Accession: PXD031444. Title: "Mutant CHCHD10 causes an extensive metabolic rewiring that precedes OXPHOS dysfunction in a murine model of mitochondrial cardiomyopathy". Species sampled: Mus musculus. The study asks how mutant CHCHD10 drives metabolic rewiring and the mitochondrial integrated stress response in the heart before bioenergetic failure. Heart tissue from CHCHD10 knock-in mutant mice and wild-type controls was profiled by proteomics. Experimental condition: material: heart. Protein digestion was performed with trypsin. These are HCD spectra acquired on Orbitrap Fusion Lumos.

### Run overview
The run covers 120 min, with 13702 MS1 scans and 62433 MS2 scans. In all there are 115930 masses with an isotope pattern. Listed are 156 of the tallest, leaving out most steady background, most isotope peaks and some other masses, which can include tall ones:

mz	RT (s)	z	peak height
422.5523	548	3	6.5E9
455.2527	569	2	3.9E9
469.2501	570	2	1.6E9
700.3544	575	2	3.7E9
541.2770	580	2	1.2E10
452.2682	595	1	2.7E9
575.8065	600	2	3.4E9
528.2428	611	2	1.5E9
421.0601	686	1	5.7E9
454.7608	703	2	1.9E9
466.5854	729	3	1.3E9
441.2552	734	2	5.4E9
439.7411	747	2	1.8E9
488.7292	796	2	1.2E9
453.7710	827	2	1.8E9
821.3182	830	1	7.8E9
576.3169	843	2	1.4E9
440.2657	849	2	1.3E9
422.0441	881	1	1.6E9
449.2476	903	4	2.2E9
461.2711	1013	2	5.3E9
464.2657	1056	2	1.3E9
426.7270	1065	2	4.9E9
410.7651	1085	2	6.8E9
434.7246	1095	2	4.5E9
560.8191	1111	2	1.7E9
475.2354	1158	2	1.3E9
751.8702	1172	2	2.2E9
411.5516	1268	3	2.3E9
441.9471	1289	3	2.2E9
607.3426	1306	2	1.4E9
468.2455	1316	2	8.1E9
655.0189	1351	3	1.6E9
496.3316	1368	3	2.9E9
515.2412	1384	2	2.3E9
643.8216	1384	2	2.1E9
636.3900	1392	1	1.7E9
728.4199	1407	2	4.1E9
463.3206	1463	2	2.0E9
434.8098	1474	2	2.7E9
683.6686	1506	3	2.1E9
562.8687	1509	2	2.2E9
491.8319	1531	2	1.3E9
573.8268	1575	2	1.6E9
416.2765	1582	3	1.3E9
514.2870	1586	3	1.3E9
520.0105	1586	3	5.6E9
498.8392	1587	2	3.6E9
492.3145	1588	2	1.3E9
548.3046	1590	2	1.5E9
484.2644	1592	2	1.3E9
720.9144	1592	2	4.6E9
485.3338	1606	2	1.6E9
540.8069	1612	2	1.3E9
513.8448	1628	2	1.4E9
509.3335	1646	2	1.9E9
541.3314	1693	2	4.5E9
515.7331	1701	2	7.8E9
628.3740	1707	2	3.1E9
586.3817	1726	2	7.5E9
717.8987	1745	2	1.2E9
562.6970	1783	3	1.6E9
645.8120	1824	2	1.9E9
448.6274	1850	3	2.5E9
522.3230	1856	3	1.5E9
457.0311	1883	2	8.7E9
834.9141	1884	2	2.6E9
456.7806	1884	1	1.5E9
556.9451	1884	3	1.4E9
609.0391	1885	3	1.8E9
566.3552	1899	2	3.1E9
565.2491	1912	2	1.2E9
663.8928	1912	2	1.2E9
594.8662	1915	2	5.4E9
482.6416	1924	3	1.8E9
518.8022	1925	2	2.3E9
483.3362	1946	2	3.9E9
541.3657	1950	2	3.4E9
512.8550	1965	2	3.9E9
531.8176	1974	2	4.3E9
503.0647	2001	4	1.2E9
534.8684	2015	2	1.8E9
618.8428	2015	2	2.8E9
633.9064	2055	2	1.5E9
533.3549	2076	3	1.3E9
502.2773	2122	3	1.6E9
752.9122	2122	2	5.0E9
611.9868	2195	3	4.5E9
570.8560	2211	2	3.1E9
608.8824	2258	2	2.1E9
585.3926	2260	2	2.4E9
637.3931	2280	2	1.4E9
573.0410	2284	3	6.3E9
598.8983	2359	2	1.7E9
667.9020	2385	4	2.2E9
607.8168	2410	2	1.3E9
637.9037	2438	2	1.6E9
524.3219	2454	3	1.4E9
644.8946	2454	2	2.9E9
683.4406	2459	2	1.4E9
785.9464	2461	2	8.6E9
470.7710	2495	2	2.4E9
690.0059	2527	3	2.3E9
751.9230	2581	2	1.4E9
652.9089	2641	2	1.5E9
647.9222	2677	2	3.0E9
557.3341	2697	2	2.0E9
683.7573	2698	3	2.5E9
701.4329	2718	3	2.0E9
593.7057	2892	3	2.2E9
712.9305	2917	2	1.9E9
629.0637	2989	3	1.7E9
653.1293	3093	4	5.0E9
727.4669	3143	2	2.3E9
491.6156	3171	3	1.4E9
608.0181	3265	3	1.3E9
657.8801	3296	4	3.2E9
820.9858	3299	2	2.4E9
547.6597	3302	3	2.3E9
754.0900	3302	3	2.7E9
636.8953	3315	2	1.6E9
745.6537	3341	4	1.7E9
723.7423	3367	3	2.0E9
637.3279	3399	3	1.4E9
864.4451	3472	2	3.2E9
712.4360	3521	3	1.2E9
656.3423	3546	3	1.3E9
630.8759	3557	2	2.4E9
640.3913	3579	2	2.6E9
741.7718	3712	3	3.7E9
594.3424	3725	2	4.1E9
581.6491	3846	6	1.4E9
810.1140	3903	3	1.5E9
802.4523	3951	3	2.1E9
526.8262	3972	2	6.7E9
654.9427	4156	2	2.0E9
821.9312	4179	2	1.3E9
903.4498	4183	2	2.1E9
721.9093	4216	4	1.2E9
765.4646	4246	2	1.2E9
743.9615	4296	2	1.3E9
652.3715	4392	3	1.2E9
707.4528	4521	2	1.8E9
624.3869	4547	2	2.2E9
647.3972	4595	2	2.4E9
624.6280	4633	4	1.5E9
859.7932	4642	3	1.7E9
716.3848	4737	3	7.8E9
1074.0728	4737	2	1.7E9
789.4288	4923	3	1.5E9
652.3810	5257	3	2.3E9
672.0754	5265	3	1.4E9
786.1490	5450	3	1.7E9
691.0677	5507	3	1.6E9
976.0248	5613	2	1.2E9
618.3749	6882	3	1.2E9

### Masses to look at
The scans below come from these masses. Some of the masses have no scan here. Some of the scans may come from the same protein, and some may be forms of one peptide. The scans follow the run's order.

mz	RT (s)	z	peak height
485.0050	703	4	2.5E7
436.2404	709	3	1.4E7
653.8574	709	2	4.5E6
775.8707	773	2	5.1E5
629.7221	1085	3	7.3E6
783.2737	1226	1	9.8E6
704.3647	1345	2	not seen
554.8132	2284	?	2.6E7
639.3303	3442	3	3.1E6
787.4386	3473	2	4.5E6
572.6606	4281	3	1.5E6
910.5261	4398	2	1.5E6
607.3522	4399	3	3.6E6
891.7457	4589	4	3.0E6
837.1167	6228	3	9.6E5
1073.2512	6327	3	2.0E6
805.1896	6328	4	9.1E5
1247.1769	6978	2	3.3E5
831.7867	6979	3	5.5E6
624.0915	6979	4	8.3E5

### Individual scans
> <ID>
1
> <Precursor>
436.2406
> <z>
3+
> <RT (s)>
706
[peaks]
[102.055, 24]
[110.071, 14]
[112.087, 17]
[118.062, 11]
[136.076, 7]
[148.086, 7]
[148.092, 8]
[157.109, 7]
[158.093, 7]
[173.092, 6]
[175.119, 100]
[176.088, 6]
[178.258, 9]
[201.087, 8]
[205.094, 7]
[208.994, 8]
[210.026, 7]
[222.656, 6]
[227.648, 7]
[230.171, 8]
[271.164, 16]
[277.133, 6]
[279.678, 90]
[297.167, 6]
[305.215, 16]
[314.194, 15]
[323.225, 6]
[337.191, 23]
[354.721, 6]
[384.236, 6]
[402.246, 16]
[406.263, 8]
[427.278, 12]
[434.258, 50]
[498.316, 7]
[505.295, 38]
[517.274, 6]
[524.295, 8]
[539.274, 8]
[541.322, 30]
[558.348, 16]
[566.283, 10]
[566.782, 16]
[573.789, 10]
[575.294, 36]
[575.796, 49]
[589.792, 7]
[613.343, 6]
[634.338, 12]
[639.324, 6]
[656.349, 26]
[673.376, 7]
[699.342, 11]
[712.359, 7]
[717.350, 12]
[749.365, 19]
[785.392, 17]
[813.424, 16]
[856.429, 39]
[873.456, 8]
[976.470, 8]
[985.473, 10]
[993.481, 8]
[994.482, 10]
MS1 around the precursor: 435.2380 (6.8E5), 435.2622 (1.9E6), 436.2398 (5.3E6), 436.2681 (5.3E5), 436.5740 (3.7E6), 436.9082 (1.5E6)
Call: (tmtpro)-EAEDNLRR, probability 99%
From: Asparagine--tRNA ligase, cytoplasmic (Nars1, Q8BP47)
What each peak is: immonium E (102.055); immonium R-NH3 (112.087); y1-H2O (157.109); y1-NH3 (158.093); internal AE-CO (173.092); y1 (175.119); internal AE (201.087); y3^2 (222.656); y4-NH3^2 (271.164); y4^2 (279.678); tag ion (305.215); y2-NH3 (314.194); y5^2 (337.191); internal NLR (384.236); a1 (406.263); y3-NH3 (427.278); b1 (434.258); b2 (505.295); y4-NH3 (541.322); y4 (558.348); b3 (634.338); y5-NH3 (656.349); y5 (673.376); b4 (749.365); y6-NH3 (785.392); y7-NH3 (856.429); y7 (873.456)

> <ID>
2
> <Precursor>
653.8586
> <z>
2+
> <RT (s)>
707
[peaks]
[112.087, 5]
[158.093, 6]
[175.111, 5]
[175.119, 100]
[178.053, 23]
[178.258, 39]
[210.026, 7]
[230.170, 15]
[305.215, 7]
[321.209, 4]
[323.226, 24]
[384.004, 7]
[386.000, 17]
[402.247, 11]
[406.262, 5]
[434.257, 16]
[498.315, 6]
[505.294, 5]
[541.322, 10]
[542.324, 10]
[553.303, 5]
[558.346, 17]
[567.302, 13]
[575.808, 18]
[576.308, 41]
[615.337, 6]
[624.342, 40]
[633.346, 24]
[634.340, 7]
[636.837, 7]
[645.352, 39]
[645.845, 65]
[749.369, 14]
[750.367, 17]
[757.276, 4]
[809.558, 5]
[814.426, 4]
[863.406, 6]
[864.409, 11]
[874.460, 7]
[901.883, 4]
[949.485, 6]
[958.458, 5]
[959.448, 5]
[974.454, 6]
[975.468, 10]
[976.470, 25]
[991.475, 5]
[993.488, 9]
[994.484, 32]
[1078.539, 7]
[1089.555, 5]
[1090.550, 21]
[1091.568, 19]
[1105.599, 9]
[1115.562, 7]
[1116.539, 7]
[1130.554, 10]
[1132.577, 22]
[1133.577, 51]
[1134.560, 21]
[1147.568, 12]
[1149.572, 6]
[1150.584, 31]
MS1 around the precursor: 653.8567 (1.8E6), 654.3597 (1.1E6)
Same neutral mass as scan 1, at another charge and at about the same time. The peaks in common include scan 1's b1, b2, b3, b4, y1 and y4.
Call: (tmtpro)-EAEDNLRR, probability 99%
From: Asparagine--tRNA ligase, cytoplasmic (Nars1, Q8BP47)
What each peak is: immonium R-NH3 (112.087); y1-NH3 (158.093); y1 (175.119); tag ion (305.215); a1 (406.262); b1 (434.257); b2 (505.294); y4-NH3 (541.322); y4 (558.346); b3 (634.340); b4 (749.369); b5 (863.406); b7-NH3 (1115.562)

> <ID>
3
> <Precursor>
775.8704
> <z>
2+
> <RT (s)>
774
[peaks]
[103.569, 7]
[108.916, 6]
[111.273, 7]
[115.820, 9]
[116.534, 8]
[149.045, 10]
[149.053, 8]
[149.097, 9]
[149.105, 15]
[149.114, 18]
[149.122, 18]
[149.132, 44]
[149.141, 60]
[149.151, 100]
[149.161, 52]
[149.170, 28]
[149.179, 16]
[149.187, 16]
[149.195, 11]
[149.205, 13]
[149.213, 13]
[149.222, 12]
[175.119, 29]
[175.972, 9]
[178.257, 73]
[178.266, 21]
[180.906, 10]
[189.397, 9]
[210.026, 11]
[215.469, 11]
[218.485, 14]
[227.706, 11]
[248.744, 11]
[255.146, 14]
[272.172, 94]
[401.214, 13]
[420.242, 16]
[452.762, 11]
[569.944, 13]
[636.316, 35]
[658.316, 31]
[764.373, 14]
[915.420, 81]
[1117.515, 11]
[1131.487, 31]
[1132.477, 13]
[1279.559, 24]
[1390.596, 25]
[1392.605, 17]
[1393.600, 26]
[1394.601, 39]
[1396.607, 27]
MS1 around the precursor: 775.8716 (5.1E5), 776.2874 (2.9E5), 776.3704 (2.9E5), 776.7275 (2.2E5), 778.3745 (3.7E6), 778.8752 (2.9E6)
Call: (tmtpro)-DTDAGEGAEEPR, probability 99%
From: Nuclear factor NF-kappa-B p100 subunit (Nfkb2, Q9WTK5)
What each peak is: y1 (175.119); y2-NH3 (255.146); y2 (272.172); y3 (401.214); b1 (420.242); b3 (636.316); y6 (658.316); b5 (764.373); y9 (915.420); y11 (1131.487); b10 (1279.559)

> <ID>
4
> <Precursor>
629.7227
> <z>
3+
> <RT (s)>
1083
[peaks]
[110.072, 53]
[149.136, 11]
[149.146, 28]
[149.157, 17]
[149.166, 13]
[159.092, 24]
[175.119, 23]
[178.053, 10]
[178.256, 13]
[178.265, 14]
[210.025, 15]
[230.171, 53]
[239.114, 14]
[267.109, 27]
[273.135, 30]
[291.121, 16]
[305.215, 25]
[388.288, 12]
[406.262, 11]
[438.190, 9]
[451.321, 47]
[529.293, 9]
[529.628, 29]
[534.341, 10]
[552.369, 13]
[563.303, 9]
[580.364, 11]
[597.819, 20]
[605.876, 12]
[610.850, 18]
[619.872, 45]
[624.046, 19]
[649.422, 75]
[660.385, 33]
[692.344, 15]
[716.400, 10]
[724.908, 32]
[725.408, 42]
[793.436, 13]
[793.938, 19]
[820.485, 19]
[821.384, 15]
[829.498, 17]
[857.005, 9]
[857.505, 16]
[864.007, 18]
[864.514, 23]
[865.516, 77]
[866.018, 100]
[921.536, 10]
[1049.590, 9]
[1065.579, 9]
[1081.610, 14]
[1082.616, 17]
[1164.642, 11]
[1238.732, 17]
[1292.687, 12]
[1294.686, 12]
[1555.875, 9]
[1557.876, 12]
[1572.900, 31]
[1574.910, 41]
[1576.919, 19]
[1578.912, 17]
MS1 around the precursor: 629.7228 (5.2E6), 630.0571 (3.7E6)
Call: (tmtpro)-TK(tmtpro)QTGNPTK(tmtpro), probability 99%
From: Prenylcysteine oxidase 1 (Pcyox1, Q9CQF9)
What each peak is: tag ion (305.215); b1 (406.262); y1 (451.321); b4^2 (534.341); y2 (552.369); b6^2 (619.872); parent-NH3^3 (624.046); y3 (649.422); y5 (820.485); y6 (921.536); y7 (1049.590); b6 (1238.732)

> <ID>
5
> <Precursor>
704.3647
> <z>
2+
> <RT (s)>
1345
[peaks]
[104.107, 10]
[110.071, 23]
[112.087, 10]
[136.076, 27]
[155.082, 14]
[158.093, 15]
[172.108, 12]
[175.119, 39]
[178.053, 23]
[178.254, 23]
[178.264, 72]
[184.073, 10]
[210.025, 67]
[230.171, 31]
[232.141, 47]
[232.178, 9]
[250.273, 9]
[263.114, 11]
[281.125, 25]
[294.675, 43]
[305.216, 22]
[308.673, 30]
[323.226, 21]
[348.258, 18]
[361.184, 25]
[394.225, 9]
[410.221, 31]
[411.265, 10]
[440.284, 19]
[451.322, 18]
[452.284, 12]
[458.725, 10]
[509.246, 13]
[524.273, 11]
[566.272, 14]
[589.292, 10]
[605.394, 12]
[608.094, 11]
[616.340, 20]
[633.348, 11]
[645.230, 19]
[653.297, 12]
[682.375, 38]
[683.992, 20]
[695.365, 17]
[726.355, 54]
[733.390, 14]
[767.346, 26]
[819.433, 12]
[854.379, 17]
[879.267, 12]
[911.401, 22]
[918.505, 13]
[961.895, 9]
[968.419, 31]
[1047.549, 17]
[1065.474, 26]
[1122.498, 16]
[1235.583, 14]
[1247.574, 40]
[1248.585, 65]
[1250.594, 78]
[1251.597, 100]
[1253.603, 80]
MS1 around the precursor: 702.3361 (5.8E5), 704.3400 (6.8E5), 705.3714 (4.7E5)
Call: (tmtpro)-FTEHVEEGR, probability 99%
From: Flavin-containing monooxygenase 1 (Fmo1, P50285)
What each peak is: immonium H (110.071); immonium R-NH3 (112.087); y1-NH3 (158.093); y1 (175.119); y2 (232.141); tag ion (305.216); y3 (361.184); b4^2 (410.221); b1 (452.284); b6^2 (524.273); y5 (589.292); b3 (682.375); parent-H2O^2 (695.365); y6 (726.355); b4 (819.433); b5 (918.505); b6 (1047.549)

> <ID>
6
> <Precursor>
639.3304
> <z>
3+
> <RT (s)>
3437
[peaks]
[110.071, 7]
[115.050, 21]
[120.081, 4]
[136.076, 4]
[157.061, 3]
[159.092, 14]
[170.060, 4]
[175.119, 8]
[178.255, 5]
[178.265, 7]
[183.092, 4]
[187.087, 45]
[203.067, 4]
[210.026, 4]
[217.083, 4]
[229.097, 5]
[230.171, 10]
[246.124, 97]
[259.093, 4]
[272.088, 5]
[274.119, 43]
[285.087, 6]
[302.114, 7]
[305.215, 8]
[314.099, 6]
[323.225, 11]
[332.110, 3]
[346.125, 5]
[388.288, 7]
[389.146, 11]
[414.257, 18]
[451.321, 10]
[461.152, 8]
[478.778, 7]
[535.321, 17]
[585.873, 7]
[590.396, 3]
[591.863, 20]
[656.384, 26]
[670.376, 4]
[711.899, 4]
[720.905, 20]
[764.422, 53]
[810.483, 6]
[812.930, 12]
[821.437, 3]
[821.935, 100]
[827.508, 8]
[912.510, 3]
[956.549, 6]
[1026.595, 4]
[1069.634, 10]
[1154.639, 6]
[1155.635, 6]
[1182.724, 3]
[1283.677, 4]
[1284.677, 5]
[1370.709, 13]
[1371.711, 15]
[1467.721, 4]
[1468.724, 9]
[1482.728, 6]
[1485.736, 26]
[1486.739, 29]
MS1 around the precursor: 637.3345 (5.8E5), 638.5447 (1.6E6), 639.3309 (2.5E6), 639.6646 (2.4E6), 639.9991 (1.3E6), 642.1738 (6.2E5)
Call: SWDSEEILEGYK(tmtpro)R, probability 99%
From: Asparagine--tRNA ligase, cytoplasmic (Nars1, Q8BP47)
What each peak is: immonium Y (136.076); immonium W (159.092); y1 (175.119); internal DS (203.067); internal SE (217.083); a2 (246.124); internal EE (259.093); b2 (274.119); internal WD (302.114); tag ion (305.215); internal DSE-H2O (314.099); internal DSE (332.110); internal SEE (346.125); b3 (389.146); y4^2 (414.257); internal DSEE (461.152); y5^2 (478.778); y6^2 (535.321); y2-NH3 (590.396); y7^2 (591.863); y8^2 (656.384); y9-H2O^2 (711.899); y9^2 (720.905); y10^2 (764.422); y4-NH3 (810.483); y11-H2O^2 (812.930); y11^2 (821.935); y4 (827.508); y5 (956.549); y6 (1069.634); y7 (1182.724)

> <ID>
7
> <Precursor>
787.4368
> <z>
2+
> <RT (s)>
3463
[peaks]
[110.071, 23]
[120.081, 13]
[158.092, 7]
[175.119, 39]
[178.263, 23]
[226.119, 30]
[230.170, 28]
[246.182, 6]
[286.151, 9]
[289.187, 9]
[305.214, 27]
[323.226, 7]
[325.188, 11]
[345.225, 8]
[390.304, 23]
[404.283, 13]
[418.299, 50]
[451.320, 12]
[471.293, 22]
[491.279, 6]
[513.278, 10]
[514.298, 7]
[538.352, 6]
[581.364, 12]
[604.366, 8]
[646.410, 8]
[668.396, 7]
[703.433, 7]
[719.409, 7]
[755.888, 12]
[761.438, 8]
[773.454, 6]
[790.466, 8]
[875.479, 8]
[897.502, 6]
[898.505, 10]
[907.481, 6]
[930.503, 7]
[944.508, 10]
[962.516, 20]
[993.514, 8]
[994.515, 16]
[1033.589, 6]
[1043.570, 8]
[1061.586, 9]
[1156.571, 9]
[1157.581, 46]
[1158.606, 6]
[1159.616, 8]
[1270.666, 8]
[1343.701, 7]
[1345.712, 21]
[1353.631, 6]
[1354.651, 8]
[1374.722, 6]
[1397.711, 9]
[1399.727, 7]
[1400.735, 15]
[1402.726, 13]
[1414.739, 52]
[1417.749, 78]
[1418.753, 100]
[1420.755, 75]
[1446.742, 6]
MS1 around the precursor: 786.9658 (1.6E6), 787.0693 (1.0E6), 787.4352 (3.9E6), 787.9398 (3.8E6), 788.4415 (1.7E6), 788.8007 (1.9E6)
Call: (tmtpro)-LYSTQFNLQR, probability 99%
From: Flavin-containing monooxygenase 1 (Fmo1, P50285)
What each peak is: immonium F (120.081); y1-NH3 (158.092); y1 (175.119); y2-NH3 (286.151); tag ion (305.214); a1 (390.304); b1 (418.299); y4-NH3 (513.278); b2 (581.364); b3 (668.396); b5 (897.502); y8 (993.514); y9 (1156.571); b7 (1158.606); b7+i (1159.616)

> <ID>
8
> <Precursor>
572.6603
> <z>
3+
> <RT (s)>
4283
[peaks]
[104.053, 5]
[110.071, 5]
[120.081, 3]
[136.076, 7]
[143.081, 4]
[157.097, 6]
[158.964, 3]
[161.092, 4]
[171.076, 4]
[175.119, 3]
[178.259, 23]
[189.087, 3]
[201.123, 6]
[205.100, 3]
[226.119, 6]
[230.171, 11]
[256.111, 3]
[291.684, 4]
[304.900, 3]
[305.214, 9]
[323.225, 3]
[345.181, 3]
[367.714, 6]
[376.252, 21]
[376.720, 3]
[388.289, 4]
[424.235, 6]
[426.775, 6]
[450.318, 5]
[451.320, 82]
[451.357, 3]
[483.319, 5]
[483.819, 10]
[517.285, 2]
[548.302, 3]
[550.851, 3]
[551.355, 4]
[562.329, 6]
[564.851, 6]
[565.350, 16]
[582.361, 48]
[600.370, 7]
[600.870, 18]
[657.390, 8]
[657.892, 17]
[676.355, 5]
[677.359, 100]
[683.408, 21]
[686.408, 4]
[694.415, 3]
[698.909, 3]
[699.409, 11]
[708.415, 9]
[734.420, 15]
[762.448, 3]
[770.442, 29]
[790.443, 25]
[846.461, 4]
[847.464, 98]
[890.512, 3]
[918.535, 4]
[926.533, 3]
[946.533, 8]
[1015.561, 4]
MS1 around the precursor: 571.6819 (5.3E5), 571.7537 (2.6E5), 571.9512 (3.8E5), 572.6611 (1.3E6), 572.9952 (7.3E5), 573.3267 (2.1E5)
Call: (tmtpro)-AWDIGVSTMK(tmtpro), probability 99%
From: Peptidyl-prolyl cis-trans isomerase FKBP5 (Fkbp5, Q64378)
What each peak is: immonium M (104.053); internal GV (157.097); internal ST-CO (161.092); internal ST-H2O (171.076); internal ST (189.087); y2^2 (291.684); tag ion (305.214); b1 (376.252); y4-H2O^2 (376.720); y1 (451.320); b2 (562.329); y2 (582.361); b3 (677.359); y3 (683.408); a4 (762.448); y4 (770.442); b4 (790.443); b5 (847.464); a6 (918.535); y6 (926.533); b6 (946.533); b7-H2O (1015.561)

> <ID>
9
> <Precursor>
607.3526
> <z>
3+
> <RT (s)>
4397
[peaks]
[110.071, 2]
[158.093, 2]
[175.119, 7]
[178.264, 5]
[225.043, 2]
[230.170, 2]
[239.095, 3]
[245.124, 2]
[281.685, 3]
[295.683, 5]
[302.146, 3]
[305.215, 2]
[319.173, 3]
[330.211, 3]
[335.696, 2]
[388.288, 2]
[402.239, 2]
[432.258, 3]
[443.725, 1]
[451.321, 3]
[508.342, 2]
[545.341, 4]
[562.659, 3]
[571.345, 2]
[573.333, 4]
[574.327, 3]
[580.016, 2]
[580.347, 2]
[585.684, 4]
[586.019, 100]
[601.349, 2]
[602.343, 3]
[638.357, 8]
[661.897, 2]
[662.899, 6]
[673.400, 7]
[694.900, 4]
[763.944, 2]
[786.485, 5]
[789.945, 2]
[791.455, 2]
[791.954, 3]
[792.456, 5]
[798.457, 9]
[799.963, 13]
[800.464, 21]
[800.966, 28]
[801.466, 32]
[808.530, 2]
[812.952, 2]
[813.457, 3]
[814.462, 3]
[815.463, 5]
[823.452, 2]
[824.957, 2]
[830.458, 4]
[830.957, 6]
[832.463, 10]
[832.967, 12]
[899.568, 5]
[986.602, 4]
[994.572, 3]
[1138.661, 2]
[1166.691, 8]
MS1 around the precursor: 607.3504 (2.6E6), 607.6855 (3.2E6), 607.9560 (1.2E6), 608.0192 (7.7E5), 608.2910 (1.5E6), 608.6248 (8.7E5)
Call: (tmtpro)-ERPM(ox)SLLQLLGSR, probability 99%
From: Solute carrier family 2, facilitated glucose transporter member 4 (Slc2a4, P14142)
What each peak is: y1-NH3 (158.093); y1 (175.119); y2-NH3 (245.124); b2^2 (295.683); y3-NH3 (302.146); tag ion (305.215); y3 (319.173); b3-NH3^2 (335.696); y4 (432.258); y5 (545.341); b2-NH3 (573.333); b7^2 (574.327); parent-CH4SO^3 (586.019); parent-H2O^3 (601.349); b8^2 (638.357); y6 (673.400); b9^2 (694.900); y7 (786.485); b12-H2O^2 (814.462); y8 (899.568); y9 (986.602); y11-CH4SO (1166.691)

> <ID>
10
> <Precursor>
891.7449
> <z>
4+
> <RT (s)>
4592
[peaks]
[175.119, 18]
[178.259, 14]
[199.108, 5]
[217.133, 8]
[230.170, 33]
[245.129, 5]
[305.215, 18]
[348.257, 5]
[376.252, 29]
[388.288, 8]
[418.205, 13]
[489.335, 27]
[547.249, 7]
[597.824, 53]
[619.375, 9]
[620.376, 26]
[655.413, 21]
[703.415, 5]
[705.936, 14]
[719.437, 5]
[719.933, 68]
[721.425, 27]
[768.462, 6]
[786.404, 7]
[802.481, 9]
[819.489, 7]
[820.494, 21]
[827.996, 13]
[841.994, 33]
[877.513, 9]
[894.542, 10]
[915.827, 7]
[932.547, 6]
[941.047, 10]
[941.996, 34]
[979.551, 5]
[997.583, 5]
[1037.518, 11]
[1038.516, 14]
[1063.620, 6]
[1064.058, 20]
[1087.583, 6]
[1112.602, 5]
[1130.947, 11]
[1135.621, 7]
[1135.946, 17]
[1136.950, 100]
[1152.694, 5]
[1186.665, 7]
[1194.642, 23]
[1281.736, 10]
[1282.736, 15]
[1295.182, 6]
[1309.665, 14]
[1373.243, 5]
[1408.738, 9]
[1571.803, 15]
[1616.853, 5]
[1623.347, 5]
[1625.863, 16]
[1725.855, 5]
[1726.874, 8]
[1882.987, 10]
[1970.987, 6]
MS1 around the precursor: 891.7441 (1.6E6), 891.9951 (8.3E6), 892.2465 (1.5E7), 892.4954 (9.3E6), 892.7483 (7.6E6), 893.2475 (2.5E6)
Call: unknown

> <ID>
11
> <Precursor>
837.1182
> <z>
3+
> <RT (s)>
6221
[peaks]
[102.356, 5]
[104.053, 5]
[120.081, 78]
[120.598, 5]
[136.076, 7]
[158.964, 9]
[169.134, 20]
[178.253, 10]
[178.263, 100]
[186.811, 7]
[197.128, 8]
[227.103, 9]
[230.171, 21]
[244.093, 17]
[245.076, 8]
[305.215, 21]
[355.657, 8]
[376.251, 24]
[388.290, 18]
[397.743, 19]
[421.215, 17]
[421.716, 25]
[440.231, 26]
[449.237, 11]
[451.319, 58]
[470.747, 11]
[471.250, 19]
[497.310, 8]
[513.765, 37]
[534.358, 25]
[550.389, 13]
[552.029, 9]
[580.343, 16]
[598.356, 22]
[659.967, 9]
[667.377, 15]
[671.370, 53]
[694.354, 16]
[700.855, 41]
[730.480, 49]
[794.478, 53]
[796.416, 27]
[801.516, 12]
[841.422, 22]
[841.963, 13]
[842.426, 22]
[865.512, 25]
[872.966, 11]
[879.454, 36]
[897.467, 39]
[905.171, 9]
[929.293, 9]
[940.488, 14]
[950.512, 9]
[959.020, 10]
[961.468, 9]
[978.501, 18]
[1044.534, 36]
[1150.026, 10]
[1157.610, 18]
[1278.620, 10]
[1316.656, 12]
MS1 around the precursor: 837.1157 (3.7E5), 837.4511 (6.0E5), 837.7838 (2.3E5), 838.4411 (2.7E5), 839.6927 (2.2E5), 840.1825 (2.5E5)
Call: (tmtpro)-AGFSETFLNEMIAPVM(ox)K(tmtpro), probability 99%
From: Prenylcysteine oxidase 1 (Pcyox1, Q9CQF9)
What each peak is: immonium M (104.053); immonium F (120.081); tag ion (305.215); b1 (376.251); y4^2 (397.743); y1 (451.319); y2-CH4SO (534.358); b3 (580.343); y2 (598.356); b4 (667.377); y4-CH4SO (730.480); y4 (794.478); b5 (796.416); y5-CH4SO (801.516); y5 (865.512); b6-H2O (879.454); b6 (897.467); b7 (1044.534); b8 (1157.610)

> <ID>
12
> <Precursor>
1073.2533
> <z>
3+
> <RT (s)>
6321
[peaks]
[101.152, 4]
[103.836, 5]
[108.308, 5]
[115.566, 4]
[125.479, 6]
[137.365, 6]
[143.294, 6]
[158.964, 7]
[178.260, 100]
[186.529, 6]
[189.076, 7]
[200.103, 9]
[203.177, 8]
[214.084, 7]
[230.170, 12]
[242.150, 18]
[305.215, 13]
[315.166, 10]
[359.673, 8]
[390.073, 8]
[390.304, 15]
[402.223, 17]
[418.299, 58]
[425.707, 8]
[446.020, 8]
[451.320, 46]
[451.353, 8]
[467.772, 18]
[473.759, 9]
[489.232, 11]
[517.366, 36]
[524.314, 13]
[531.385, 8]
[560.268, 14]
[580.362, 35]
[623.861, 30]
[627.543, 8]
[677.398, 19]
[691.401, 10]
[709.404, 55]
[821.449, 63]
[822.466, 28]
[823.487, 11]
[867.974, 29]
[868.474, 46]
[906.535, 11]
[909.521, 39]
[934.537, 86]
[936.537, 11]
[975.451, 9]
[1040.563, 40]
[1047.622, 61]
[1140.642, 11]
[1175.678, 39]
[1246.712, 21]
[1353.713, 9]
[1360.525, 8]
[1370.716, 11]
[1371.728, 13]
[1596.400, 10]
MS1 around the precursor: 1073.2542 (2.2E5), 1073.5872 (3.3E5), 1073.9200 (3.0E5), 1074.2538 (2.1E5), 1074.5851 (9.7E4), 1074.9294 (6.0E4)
Call: (tmtpro)-IVC(cam)SGLLQASSSNLISGSVMSIEEK(tmtpro), probability 99%
From: Prenylcysteine oxidase 1 (Pcyox1, Q9CQF9)
What each peak is: internal QA (200.103); internal LQ (242.150); tag ion (305.215); internal SNL (315.166); a1 (390.304); b1 (418.299); y1 (451.320); b2 (517.366); y2 (580.362); b3 (677.398); y3-H2O (691.401); y3 (709.404); b5 (821.449); a6 (906.535); y5 (909.521); b6 (934.537); y6 (1040.563); b7 (1047.622); b8 (1175.678); b9 (1246.712); y10 (1370.716); y10+i (1371.728)

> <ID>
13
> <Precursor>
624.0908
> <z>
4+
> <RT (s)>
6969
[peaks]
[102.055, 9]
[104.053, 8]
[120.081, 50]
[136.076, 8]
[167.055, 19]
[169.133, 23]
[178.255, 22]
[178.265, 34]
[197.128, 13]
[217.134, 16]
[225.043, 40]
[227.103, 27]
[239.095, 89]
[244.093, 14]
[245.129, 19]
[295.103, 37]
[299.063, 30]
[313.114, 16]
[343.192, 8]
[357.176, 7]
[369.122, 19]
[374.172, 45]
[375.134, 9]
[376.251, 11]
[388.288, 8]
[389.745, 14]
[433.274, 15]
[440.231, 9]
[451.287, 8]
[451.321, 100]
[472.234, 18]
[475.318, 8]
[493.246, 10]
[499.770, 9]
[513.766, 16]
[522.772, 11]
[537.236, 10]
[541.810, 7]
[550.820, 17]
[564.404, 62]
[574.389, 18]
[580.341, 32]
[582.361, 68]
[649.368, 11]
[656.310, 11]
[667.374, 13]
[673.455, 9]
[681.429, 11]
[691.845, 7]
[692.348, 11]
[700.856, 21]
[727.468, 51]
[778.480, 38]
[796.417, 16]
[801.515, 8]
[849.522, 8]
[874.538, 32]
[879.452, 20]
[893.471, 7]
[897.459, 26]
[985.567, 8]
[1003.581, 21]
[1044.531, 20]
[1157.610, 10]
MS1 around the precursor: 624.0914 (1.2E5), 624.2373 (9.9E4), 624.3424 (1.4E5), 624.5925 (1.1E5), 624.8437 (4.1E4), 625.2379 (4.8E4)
Relative to scan 11, the neutral mass is about 16.00 Da lighter. Shared peaks include that scan's b1, b3, b4, b5, b6, b7, b8 and y1. Shifted by that mass, divided by the ion's charge: that scan's y2 to 582.361, y4 to 778.480, y4^2 to 389.745, y5 to 849.522.
Call: (tmtpro)-AGFSETFLNEMIAPVMK(tmtpro), probability 99%
From: Prenylcysteine oxidase 1 (Pcyox1, Q9CQF9)
What each peak is: immonium E (102.055); immonium M (104.053); immonium F (120.081); internal LNE (357.176); internal EMI (374.172); internal NEM (375.134); b1 (376.251); y4^2 (389.745); b2 (433.274); y1 (451.321); b3 (580.341); y2 (582.361); b4-H2O (649.368); b4 (667.374); y3 (681.429); y4 (778.480); b5 (796.417); y5 (849.522); b6-H2O (879.452); b6 (897.459); b7 (1044.531); b8 (1157.610)

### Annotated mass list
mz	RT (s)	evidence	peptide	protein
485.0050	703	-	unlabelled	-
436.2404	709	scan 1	(tmtpro)-EAEDNLRR	Nars1
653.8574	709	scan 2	(tmtpro)-EAEDNLRR	Nars1
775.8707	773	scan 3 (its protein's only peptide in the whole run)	(tmtpro)-DTDAGEGAEEPR	Nfkb2 (rests on one peptide)
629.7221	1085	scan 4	(tmtpro)-TK(tmtpro)QTGNPTK(tmtpro)	Pcyox1
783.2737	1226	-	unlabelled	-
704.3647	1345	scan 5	(tmtpro)-FTEHVEEGR	Fmo1
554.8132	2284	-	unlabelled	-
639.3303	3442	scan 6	SWDSEEILEGYK(tmtpro)R	Nars1
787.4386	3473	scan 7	(tmtpro)-LYSTQFNLQR	Fmo1
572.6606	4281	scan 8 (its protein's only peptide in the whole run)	(tmtpro)-AWDIGVSTMK(tmtpro)	Fkbp5 (rests on one peptide)
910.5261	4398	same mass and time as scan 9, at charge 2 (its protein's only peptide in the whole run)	(tmtpro)-ERPM(ox)SLLQLLGSR	Slc2a4 (rests on one peptide)
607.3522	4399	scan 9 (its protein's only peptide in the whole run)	(tmtpro)-ERPM(ox)SLLQLLGSR	Slc2a4 (rests on one peptide)
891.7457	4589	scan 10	unlabelled	-
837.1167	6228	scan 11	(tmtpro)-AGFSETFLNEMIAPVM(ox)K(tmtpro)	Pcyox1
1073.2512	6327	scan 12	(tmtpro)-IVC(cam)SGLLQASSSNLISGSVMSIEEK(tmtpro)	Pcyox1
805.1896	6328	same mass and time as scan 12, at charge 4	(tmtpro)-IVC(cam)SGLLQASSSNLISGSVMSIEEK(tmtpro)	Pcyox1
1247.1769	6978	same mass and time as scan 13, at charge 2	(tmtpro)-AGFSETFLNEMIAPVMK(tmtpro)	Pcyox1
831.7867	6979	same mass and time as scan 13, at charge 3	(tmtpro)-AGFSETFLNEMIAPVMK(tmtpro)	Pcyox1
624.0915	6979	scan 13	(tmtpro)-AGFSETFLNEMIAPVMK(tmtpro)	Pcyox1

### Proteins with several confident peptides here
- Scans 1, 2 and 6: 2 peptides of Asparagine--tRNA ligase, cytoplasmic (Nars1, Q8BP47). These scans cover residues 95-102 and 490-502 of its 559 residues.
- Scans 4, 11, 12 and 13: 3 peptides of Prenylcysteine oxidase 1 (Pcyox1, Q9CQF9). These scans cover residues 206-222, 256-280 and 283-291 of its 505 residues.
- Scans 5 and 7: 2 peptides of Flavin-containing monooxygenase 1 (Fmo1, P50285). These scans cover residues 43-51 and 93-102 of its 532 residues.